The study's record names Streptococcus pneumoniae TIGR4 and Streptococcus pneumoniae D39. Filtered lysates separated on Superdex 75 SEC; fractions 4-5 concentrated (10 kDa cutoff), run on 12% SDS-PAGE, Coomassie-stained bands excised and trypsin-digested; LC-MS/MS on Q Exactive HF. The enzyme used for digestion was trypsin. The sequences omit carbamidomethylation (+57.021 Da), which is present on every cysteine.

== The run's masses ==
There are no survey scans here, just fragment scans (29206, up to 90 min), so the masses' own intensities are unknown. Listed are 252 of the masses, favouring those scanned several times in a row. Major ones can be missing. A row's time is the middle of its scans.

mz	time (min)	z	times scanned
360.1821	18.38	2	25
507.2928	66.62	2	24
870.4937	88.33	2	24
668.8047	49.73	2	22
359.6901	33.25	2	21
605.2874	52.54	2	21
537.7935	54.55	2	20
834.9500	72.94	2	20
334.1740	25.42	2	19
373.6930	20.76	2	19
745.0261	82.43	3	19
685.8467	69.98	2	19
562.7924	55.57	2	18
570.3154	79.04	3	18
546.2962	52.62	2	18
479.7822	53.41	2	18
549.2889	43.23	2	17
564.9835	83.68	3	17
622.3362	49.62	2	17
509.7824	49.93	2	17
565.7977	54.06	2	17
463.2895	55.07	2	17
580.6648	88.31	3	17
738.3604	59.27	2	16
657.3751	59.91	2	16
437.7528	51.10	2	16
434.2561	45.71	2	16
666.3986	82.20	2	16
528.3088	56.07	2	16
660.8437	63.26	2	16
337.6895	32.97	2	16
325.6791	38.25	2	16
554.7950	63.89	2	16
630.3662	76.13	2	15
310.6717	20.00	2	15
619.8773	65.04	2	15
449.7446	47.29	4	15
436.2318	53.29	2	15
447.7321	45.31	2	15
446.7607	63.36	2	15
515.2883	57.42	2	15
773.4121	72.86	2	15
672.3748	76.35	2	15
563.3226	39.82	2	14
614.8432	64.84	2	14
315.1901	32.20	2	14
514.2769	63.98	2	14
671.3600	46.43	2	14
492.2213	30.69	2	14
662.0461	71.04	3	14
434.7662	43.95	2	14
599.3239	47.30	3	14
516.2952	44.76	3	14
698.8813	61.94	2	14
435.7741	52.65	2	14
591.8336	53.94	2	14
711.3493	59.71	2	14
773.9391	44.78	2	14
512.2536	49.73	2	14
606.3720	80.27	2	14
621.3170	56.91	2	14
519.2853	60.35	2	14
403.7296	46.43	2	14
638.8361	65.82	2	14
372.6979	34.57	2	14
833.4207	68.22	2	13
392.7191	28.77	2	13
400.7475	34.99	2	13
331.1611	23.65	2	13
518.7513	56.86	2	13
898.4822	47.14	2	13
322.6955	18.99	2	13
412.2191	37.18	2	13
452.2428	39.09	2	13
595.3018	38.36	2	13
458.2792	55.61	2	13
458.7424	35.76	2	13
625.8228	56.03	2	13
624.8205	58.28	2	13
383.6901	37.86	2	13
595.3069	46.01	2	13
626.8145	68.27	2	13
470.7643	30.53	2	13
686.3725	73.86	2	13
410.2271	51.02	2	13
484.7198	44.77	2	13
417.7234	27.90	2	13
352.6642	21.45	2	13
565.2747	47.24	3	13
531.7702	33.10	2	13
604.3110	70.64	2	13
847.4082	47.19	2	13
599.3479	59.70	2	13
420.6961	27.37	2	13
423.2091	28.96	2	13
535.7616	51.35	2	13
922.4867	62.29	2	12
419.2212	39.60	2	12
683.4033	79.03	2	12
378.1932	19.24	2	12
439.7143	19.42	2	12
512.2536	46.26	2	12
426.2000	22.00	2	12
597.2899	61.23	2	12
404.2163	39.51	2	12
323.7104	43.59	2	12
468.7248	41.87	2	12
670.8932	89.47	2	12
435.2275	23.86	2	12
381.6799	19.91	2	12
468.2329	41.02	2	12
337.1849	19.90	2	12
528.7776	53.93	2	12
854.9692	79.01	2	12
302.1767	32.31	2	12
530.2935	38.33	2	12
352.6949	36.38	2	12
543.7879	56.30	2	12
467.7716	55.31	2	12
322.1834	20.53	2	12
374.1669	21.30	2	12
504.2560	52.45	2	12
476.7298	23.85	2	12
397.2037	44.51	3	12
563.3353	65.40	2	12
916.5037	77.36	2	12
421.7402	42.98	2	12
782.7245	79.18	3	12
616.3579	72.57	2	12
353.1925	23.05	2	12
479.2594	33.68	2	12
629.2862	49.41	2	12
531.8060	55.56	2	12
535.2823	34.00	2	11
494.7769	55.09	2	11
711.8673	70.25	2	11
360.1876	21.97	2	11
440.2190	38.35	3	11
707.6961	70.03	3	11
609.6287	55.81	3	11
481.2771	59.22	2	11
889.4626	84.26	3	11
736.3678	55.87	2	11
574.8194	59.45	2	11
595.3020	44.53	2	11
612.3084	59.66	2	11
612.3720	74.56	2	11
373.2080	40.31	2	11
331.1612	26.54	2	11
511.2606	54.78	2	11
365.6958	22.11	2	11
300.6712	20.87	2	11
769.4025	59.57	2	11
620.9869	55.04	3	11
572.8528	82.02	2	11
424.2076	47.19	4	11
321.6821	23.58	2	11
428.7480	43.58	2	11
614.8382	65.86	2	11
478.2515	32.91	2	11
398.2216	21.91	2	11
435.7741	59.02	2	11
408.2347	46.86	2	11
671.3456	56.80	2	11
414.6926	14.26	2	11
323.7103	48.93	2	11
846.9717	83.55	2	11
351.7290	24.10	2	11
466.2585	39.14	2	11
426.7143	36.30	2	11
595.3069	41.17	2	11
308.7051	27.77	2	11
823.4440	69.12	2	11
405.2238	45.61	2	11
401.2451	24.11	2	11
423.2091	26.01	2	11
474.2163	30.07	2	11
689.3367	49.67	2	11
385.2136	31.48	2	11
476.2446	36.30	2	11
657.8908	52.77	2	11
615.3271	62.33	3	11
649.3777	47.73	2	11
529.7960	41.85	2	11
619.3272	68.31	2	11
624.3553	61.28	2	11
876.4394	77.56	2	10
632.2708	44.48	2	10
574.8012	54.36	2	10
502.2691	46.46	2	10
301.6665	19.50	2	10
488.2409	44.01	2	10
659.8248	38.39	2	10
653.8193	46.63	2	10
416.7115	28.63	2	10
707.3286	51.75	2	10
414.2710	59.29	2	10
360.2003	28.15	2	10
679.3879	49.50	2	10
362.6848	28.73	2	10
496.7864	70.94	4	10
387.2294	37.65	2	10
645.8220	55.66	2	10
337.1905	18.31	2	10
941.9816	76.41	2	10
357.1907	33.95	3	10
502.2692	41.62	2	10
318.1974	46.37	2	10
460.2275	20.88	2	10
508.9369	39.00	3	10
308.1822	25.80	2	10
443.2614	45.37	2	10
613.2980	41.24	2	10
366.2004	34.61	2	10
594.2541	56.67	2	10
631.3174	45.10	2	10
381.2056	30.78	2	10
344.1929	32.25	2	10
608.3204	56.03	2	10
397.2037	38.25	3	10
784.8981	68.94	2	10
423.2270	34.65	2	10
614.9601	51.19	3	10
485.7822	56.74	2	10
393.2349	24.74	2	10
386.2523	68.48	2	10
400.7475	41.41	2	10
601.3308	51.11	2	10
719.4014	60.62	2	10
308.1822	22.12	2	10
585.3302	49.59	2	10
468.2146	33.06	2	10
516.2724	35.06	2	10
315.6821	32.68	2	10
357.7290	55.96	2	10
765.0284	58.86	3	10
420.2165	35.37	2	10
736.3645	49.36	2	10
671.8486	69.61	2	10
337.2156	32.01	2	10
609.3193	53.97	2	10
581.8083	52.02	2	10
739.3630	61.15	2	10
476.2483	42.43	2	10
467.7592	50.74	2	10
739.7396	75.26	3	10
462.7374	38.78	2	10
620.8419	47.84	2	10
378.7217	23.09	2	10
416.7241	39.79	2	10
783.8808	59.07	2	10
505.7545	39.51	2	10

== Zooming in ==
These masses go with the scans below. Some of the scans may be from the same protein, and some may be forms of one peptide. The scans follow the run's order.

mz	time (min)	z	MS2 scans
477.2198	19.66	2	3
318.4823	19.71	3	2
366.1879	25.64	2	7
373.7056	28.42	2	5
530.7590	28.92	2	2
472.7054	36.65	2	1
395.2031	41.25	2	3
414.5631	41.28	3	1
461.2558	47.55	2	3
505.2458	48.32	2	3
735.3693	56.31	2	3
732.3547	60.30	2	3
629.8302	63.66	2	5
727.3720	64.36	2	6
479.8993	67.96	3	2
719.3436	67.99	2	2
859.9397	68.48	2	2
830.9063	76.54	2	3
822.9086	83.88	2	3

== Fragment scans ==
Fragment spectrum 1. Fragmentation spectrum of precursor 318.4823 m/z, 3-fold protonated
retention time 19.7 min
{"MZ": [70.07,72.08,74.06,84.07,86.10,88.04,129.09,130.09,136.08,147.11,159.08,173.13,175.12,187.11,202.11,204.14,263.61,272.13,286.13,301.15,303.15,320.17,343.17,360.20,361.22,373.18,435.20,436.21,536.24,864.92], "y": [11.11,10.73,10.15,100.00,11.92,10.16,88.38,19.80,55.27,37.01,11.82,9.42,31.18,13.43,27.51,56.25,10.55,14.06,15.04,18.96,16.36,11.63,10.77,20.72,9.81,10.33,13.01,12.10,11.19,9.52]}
Proposed peptide: YRDEADGK
Est. probability: 0.90
Peak assignments: [(147.11, "y1 +K"), (74.06, "y1^2+"), (204.14, "y2 +G"), (320.17, "b2 +YR"), (435.20, "b3 +D"), (130.09, "y1-NH3"), (187.11, "y2-NH3"), (301.15, "y3-H2O"), (303.15, "b2-NH3"), (88.04, "D immonium"), (136.08, "Y immonium")]

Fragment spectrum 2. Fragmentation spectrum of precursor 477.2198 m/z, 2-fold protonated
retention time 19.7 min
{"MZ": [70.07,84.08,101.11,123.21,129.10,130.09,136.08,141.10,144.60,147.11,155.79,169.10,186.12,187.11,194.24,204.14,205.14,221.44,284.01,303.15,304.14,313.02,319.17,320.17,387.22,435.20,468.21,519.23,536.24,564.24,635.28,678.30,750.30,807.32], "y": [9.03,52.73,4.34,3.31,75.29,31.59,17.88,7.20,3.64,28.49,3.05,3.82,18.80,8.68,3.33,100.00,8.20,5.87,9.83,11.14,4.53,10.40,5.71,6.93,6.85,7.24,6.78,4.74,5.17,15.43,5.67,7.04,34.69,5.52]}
Same neutral mass as scan 1, in a different charge state and at about the same time. Shared peaks include that scan's b2, b3, y1 and y2.
Proposed peptide: YRDEADGK
Est. probability: 0.99
Peak assignments: [(147.11, "y1 +K"), (204.14, "y2 +G"), (319.17, "y3 +D"), (519.23, "y5 +EA"), (320.17, "b2 +YR"), (435.20, "b3 +D"), (564.24, "b4 +E"), (635.28, "b5 +A"), (750.30, "b6 +D"), (807.32, "b7 +G"), (129.10, "y1-H2O"), (130.09, "y1-NH3"), (186.12, "y2-H2O"), (187.11, "y2-NH3"), (303.15, "b2-NH3"), (536.24, "a4"), (468.21, "precursor-H2O^2+"), (84.08, "K-NH3 immonium"), (101.11, "K immonium"), (136.08, "Y immonium"), (205.14, "y2 13C")]

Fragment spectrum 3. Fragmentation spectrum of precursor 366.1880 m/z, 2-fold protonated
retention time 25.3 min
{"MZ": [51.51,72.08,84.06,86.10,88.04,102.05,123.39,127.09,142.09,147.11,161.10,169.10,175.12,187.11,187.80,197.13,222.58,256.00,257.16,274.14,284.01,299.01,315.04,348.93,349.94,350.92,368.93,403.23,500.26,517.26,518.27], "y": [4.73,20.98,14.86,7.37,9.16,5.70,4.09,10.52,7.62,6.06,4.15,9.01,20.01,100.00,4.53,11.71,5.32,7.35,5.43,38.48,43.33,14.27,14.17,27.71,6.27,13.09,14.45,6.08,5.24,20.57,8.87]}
Proposed peptide: none found

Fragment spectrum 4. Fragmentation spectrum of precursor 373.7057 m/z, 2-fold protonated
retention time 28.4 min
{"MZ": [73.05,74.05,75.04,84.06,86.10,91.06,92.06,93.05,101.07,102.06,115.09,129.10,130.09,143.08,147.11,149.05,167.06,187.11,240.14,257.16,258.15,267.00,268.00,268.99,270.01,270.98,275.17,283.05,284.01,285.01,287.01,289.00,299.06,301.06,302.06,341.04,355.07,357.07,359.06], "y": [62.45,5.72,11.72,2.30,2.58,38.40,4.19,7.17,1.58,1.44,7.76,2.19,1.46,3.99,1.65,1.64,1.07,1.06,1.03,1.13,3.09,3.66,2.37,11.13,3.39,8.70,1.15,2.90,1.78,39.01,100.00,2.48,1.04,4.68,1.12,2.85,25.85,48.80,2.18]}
Proposed peptide: no confident match

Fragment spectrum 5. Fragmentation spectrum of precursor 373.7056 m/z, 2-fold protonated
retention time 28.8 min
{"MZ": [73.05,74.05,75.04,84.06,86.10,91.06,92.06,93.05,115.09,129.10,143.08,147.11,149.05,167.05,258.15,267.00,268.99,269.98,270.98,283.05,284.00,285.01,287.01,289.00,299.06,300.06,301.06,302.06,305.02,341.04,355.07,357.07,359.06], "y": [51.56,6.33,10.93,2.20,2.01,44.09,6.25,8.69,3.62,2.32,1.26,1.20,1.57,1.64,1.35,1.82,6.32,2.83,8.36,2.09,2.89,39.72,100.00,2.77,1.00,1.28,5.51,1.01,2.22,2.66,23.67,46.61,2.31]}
Proposed peptide: no reliable match

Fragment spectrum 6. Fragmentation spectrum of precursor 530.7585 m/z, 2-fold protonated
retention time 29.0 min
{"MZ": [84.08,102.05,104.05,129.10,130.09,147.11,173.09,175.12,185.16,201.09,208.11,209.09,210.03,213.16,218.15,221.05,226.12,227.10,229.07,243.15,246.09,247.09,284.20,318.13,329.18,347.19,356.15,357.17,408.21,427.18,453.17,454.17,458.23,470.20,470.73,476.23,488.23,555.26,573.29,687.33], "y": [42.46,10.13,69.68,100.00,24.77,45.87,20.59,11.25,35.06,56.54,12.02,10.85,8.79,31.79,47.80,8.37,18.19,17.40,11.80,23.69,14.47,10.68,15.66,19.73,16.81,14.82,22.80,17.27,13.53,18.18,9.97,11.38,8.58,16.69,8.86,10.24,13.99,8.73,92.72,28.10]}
Proposed peptide: MNKNPEEAK
Est. probability: 0.99
Peak assignments: [(147.11, "y1 +K"), (218.15, "y2 +A"), (347.19, "y3 +E"), (476.23, "y4 +E"), (573.29, "y5 +P"), (687.33, "y6 +N"), (246.09, "b2 +MN"), (488.23, "b4 +KN"), (129.10, "y1-H2O"), (130.09, "y1-NH3"), (329.18, "y3-H2O"), (356.15, "internal PEE"), (427.18, "internal PEEA"), (84.08, "K-NH3 immonium"), (102.05, "E immonium"), (104.05, "M immonium")]

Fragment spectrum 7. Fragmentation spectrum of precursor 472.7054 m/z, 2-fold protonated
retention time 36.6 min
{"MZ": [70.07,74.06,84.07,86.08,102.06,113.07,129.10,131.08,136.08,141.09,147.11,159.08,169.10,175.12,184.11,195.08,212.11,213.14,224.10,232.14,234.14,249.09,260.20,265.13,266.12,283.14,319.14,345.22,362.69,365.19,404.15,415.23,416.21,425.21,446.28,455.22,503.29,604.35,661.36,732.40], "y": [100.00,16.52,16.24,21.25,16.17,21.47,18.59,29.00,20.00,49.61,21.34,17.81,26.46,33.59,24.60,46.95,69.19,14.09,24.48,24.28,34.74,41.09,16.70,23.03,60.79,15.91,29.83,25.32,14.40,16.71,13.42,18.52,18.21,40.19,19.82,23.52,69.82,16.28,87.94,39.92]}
Proposed peptide: GTEEYMSK
Est. probability: 0.90
Peak assignments: [(147.11, "y1 +K"), (234.14, "y2 +S"), (365.19, "y3 +M"), (159.08, "b2 +GT"), (129.10, "y1-H2O"), (131.08, "a2"), (102.06, "E immonium"), (136.08, "Y immonium")]
Apparently also in the isolation window: NPAGTGTIGR [z=2] - y1 175.12, y2 232.14, b3 283.14, y3 345.22, y4 446.28, y5 503.29, y7 661.36, y8 732.40

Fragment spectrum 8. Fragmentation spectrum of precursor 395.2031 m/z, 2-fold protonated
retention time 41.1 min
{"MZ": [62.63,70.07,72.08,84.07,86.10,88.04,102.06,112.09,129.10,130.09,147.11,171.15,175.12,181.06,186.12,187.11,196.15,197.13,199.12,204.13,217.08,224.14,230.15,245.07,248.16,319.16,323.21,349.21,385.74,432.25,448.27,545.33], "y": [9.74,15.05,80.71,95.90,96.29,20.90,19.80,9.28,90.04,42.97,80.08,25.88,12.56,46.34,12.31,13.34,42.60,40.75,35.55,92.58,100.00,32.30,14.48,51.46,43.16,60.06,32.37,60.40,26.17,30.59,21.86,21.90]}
Proposed peptide: DEILDGK
Est. probability: 0.99
Peak assignments: [(147.11, "y1 +K"), (204.13, "y2 +G"), (319.16, "y3 +D"), (432.25, "y4 +L"), (545.33, "y5 +I"), (245.07, "b2 +DE"), (129.10, "y1-H2O"), (130.09, "y1-NH3"), (186.12, "y2-H2O"), (187.11, "y2-NH3"), (88.04, "a1"), (217.08, "a2"), (86.10, "L/I immonium"), (102.06, "E immonium")]

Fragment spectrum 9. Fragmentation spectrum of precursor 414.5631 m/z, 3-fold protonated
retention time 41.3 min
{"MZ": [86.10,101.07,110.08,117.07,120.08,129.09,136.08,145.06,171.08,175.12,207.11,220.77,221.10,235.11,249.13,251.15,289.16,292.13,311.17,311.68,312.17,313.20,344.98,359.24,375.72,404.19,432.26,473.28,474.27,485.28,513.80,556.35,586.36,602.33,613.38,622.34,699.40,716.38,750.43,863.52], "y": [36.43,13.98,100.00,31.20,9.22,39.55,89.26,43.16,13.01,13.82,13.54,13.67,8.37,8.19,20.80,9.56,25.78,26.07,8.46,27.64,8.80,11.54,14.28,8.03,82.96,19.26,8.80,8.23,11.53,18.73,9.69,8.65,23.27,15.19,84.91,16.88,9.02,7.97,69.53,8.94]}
Proposed peptide: SGAYIHGVRPGK
Est. probability: 0.99
Peak assignments: [(556.35, "y5"), (613.38, "y6 +G"), (750.43, "y7 +H"), (375.72, "y7^2+"), (863.52, "y8 +I"), (432.26, "y8^2+"), (513.80, "y9^2+ +Y"), (145.06, "b2 +SG"), (117.07, "a2"), (207.11, "internal AY-CO"), (235.11, "internal AY"), (251.15, "internal IH"), (292.13, "internal GAY"), (313.20, "internal GVR"), (86.10, "L/I immonium"), (136.08, "Y immonium")]

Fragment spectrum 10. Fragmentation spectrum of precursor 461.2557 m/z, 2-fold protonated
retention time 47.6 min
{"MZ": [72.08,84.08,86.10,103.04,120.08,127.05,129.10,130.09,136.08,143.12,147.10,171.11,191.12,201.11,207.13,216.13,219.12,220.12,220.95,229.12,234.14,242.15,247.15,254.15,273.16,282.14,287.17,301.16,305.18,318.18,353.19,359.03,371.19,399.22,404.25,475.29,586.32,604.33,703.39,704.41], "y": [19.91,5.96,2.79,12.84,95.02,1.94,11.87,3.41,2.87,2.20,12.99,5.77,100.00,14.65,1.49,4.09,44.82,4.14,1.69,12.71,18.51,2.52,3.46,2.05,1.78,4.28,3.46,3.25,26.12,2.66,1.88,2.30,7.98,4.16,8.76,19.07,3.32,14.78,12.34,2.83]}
Proposed peptide: AFVEAVASK
Est. probability: 0.99
Peak assignments: [(234.14, "y2 +SK"), (305.18, "y3 +A"), (404.25, "y4 +V"), (475.29, "y5 +A"), (604.33, "y6 +E"), (703.39, "y7 +V"), (318.18, "b3 +AFV"), (129.10, "y1-H2O"), (130.09, "y1-NH3"), (216.13, "y2-H2O"), (287.17, "y3-H2O"), (586.32, "y6-H2O"), (191.12, "a2"), (143.12, "internal AV-CO"), (171.11, "internal AV"), (229.12, "internal VE"), (242.15, "internal AVA"), (371.19, "internal EAVA"), (399.22, "internal VEAV"), (72.08, "V immonium"), (84.08, "K-NH3 immonium"), (120.08, "F immonium")]

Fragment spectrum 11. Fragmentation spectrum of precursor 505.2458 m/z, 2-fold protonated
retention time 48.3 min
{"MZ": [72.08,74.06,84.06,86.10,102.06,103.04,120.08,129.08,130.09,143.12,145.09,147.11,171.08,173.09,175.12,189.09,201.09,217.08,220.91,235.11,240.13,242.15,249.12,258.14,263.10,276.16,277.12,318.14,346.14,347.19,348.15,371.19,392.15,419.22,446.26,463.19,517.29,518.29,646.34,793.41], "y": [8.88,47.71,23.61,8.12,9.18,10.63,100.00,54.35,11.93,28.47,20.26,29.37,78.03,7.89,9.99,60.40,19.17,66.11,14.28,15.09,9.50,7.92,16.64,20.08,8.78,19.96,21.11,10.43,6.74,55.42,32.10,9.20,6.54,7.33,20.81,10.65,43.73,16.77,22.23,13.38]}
Proposed peptide: TDFEAVAEK
Est. probability: 0.99
Peak assignments: [(147.11, "y1 +K"), (276.16, "y2 +E"), (347.19, "y3 +A"), (446.26, "y4 +V"), (517.29, "y5 +A"), (646.34, "y6 +E"), (793.41, "y7 +F"), (217.08, "b2 +TD"), (130.09, "y1-NH3"), (258.14, "y2-H2O"), (346.14, "b3-H2O"), (74.06, "a1"), (189.09, "a2"), (201.09, "internal EA"), (235.11, "internal DF-CO"), (242.15, "internal AVA"), (249.12, "internal FE-CO"), (263.10, "internal DF"), (277.12, "internal FE"), (348.15, "internal FEA"), (392.15, "internal DFE"), (72.08, "V immonium"), (102.06, "E immonium"), (120.08, "F immonium")]

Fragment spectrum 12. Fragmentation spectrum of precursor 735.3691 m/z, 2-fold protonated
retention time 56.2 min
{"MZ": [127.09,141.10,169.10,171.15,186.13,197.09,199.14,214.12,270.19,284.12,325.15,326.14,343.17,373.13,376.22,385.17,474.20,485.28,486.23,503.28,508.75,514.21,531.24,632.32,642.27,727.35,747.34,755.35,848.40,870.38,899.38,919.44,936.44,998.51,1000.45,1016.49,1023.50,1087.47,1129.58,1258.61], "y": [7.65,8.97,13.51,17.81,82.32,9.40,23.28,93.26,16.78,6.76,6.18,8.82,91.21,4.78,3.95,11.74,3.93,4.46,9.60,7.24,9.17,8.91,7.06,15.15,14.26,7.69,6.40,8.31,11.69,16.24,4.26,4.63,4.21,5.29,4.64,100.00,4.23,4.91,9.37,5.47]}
Proposed peptide: VVALSTGDM[Oxidation]GFSAAK
Est. probability: 0.90
Peak assignments: [(376.22, "y4"), (727.35, "y7 +M[Oxidation]GF"), (899.38, "y9 +GD"), (1000.45, "y10 +T"), (1087.47, "y11 +S"), (199.14, "b2 +VV"), (270.19, "b3 +A"), (936.44, "y10-CH4SO"), (171.15, "a2")]
Apparently also in the isolation window: NVEIPATDEQLDK [z=2] - b2 214.12, y4 503.28, y5 632.32, y7 848.40, y8 919.44, y9 1016.49, y10 1129.58, y11 1258.61

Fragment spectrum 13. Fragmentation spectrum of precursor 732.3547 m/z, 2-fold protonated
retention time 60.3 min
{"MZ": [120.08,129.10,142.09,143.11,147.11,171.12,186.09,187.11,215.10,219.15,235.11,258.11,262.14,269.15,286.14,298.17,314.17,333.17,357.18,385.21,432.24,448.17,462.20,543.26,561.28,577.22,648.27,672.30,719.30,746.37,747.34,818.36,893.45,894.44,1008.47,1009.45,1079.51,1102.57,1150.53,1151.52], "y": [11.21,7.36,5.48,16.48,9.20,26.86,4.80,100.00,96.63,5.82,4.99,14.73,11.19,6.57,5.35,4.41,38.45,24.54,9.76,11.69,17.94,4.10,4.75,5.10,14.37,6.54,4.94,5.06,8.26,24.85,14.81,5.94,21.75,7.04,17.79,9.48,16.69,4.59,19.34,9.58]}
Proposed peptide: DVVAADFGQEVADK
Est. probability: 0.99
Peak assignments: [(147.11, "y1 +K"), (262.14, "y2 +D"), (333.17, "y3 +A"), (432.24, "y4 +V"), (561.28, "y5 +E"), (746.37, "y7 +GQ"), (1008.47, "y9 +DF"), (1079.51, "y10 +A"), (1150.53, "y11 +A"), (215.10, "b2 +DV"), (314.17, "b3 +V"), (385.21, "b4 +A"), (129.10, "y1-H2O"), (187.11, "a2"), (186.09, "internal GQ"), (258.11, "internal QE"), (286.14, "internal VAD"), (357.18, "internal QEV"), (120.08, "F immonium")]

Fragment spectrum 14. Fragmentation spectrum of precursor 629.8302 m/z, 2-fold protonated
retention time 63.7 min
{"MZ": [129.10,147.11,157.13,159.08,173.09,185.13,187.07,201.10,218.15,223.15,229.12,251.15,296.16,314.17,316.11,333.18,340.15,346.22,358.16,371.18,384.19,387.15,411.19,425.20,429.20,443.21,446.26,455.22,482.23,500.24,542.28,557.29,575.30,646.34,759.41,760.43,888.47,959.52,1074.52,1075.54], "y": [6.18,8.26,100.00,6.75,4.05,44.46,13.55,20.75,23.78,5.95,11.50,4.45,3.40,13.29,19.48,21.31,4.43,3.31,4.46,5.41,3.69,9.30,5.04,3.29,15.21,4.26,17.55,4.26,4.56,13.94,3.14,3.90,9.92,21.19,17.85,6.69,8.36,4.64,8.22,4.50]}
Proposed peptide: ALDAELAEIDAK
Est. probability: 0.99
Peak assignments: [(147.11, "y1 +K"), (218.15, "y2 +A"), (333.18, "y3 +D"), (446.26, "y4 +I"), (575.30, "y5 +E"), (646.34, "y6 +A"), (759.41, "y7 +L"), (888.47, "y8 +E"), (959.52, "y9 +A"), (1074.52, "y10 +D"), (185.13, "b2 +AL"), (500.24, "b5 +DAE"), (129.10, "y1-H2O"), (557.29, "y5-H2O"), (482.23, "b5-H2O"), (157.13, "a2"), (159.08, "internal DA-CO"), (187.07, "internal DA"), (229.12, "internal LD"), (314.17, "internal AEL"), (316.11, "internal DAE"), (340.15, "internal EID-H2O"), (358.16, "internal EID"), (443.21, "internal ELAE")]

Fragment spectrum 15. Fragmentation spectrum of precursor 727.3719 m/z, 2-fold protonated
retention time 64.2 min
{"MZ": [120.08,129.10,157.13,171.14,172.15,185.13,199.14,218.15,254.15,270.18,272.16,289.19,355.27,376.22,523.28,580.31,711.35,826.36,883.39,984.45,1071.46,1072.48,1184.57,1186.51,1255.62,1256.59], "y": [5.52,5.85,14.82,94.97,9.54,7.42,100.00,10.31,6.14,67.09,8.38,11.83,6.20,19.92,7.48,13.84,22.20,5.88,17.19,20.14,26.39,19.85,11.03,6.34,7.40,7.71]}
Against scan 12, this peptide measures about 15.99 Da lighter. Recurring here: scan 12's b2, b3 and y4. Shifted by that mass: that scan's y7 to 711.35, y9 to 883.39, y10 to 984.45, y11 to 1071.46.
Proposed peptide: VVALSTGDMGFSAAK
Est. probability: 0.99
Peak assignments: [(218.15, "y2 +AK"), (289.19, "y3 +A"), (376.22, "y4 +S"), (523.28, "y5 +F"), (580.31, "y6 +G"), (711.35, "y7 +M"), (826.36, "y8 +D"), (883.39, "y9 +G"), (984.45, "y10 +T"), (1071.46, "y11 +S"), (1184.57, "y12 +L"), (1255.62, "y13 +A"), (199.14, "b2 +VV"), (270.18, "b3 +A"), (129.10, "y1-H2O"), (272.16, "y3-NH3"), (157.13, "internal AL-CO"), (185.13, "internal AL"), (120.08, "F immonium")]

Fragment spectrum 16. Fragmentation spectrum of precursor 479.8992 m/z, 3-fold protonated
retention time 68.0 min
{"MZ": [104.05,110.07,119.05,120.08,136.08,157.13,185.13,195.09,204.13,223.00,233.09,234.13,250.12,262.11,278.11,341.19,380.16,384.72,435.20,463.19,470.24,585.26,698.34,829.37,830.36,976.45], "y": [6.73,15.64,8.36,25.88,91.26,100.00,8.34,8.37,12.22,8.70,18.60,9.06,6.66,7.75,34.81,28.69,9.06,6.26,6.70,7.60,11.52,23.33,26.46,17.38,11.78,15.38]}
Proposed peptide: AIYNFMLDEHGK
Est. probability: 0.99
Peak assignments: [(204.13, "y2 +GK"), (341.19, "y3 +H"), (470.24, "y4 +E"), (585.26, "y5 +D"), (698.34, "y6 +L"), (829.37, "y7 +M"), (976.45, "y8 +F"), (185.13, "b2 +AI"), (157.13, "a2"), (250.12, "internal YN-CO"), (278.11, "internal YN"), (104.05, "M immonium"), (110.07, "H immonium"), (120.08, "F immonium"), (136.08, "Y immonium")]

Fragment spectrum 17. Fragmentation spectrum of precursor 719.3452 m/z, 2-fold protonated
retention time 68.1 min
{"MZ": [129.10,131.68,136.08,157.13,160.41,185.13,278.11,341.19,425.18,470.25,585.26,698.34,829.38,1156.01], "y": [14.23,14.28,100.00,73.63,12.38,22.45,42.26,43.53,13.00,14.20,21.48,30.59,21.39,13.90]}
The same neutral mass as scan 16, in a different charge state and at about the same time. Shared peaks include that scan's b2, y3, y5, y6 and y7.
Proposed peptide: AIYNFMLDEHGK
Est. probability: 0.90
Peak assignments: [(341.19, "y3 +HGK"), (585.26, "y5 +DE"), (698.34, "y6 +L"), (829.38, "y7 +M"), (185.13, "b2 +AI"), (157.13, "a2"), (278.11, "internal YN"), (425.18, "internal YNF"), (136.08, "Y immonium")]

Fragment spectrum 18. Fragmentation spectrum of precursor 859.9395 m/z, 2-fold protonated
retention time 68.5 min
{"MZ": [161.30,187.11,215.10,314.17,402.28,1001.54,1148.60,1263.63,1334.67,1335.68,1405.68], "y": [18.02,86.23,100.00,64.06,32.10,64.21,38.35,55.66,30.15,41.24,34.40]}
Relative to scan 13, the neutral mass is about 255.17 Da heavier. The peaks in common include that scan's b2 and b3. Moved by the same mass: scan 13's y1 to 402.28 (y3 here), y7 to 1001.54 (y9 here), y9 to 1263.63 (y11 here), y10 to 1334.67 (y12 here), y11 to 1405.68 (y13 here).
Proposed peptide: DVVAADFGQEVADKVR
Est. probability: 0.90
Peak assignments: [(402.28, "y3 +KVR"), (1001.54, "y9"), (1148.60, "y10 +F"), (1263.63, "y11 +D"), (1334.67, "y12 +A"), (1405.68, "y13 +A"), (215.10, "b2 +DV"), (314.17, "b3 +V"), (187.11, "a2"), (1335.68, "y12 13C")]

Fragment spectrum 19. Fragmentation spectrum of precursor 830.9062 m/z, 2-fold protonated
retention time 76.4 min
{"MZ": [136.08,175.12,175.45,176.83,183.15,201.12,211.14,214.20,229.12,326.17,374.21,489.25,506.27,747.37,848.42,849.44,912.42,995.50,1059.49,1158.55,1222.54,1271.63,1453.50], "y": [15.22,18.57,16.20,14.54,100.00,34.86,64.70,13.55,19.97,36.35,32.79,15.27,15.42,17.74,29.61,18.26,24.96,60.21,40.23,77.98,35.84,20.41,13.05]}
Proposed peptide: DLPIYFTAM[Oxidation]SPSFR
Est. probability: 0.99
Peak assignments: [(175.12, "y1 +R"), (506.27, "y4 +PSF"), (912.42, "y8"), (1059.49, "y9 +F"), (1222.54, "y10 +Y"), (229.12, "b2 +DL"), (326.17, "b3 +P"), (489.25, "y4-NH3"), (747.37, "y7-CH4SO"), (848.42, "y8-CH4SO"), (1158.55, "y10-CH4SO"), (1271.63, "y11-CH4SO"), (201.12, "a2"), (136.08, "Y immonium")]

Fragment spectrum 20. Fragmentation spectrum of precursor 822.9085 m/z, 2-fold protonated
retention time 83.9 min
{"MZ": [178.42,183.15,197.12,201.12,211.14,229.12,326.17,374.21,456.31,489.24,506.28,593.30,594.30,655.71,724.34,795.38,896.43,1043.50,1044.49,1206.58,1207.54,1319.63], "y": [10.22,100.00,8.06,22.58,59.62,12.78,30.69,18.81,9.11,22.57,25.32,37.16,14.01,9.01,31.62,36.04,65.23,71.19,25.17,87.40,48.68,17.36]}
Relative to scan 19, this peptide measures about 16.00 Da lighter. Recurring here: scan 19's b2, b3 and y4. Shifted by that mass: that scan's y8 to 896.43, y9 to 1043.50.
Proposed peptide: DLPIYFTAMSPSFR
Est. probability: 0.99
Peak assignments: [(506.28, "y4"), (593.30, "y5 +S"), (724.34, "y6 +M"), (795.38, "y7 +A"), (896.43, "y8 +T"), (1043.50, "y9 +F"), (1206.58, "y10 +Y"), (1319.63, "y11 +I"), (229.12, "b2 +DL"), (326.17, "b3 +P"), (489.24, "y4-NH3"), (201.12, "a2"), (183.15, "internal LP-CO"), (211.14, "internal LP"), (374.21, "internal PIY")]

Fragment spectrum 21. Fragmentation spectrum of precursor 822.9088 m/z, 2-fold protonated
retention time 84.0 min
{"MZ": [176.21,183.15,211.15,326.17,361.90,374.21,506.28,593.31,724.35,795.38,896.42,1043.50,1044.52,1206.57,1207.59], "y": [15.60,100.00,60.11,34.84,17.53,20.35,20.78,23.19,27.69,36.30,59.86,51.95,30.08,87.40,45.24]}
Same precursor as scan 20 and at about the same time. Shared peaks include scan 20's b3, y4, y5, y6, y7, y9 and y10.
Proposed peptide: DLPIYFTAMSPSFR
Est. probability: 0.99
Peak assignments: [(506.28, "y4"), (593.31, "y5 +S"), (724.35, "y6 +M"), (795.38, "y7 +A"), (1043.50, "y9 +FT"), (1206.57, "y10 +Y"), (326.17, "b3 +DLP"), (183.15, "internal LP-CO"), (211.15, "internal LP")]

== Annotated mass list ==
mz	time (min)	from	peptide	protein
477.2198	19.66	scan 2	YRDEADGK	serS
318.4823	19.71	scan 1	YRDEADGK	serS
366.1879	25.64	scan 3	unknown	-
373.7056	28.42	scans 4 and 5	unknown	-
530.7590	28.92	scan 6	MNKNPEEAK	tpiA
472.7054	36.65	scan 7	GTEEYMSK	secY
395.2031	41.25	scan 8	DEILDGK	serS
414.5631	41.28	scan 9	SGAYIHGVRPGK	secY
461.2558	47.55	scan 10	AFVEAVASK	tpiA
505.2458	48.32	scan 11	TDFEAVAEK	serS
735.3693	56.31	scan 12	VVALSTGDM[Oxidation]GFSAAK	a variant or close relative of serS
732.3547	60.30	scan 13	DVVAADFGQEVADK	tpiA
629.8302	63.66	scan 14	ALDAELAEIDAK	serS
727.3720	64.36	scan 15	VVALSTGDMGFSAAK	a variant or close relative of serS
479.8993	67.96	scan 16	AIYNFMLDEHGK	serS
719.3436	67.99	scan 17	AIYNFMLDEHGK	serS
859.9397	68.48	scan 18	DVVAADFGQEVADKVR	tpiA
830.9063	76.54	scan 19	DLPIYFTAM[Oxidation]SPSFR	serS
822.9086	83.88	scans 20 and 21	DLPIYFTAMSPSFR	serS

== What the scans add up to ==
- Scans 1, 2, 8, 11, 12, 14, 15, 16, 17, 19, 20 and 21: 7 peptides of Serine--tRNA ligase (serS, Q04M63) or of its close relatives.
- Scans 6, 10, 13 and 18: 4 peptides of Triosephosphate isomerase (tpiA, Q04JH4). These scans cover residues 13-30 and 193-208 of its 252 residues.
- Scans 7 and 9: 2 peptides of Protein translocase subunit SecY (secY, A0A0H2ZPM6). These scans cover residues 346-365 of its 436 residues.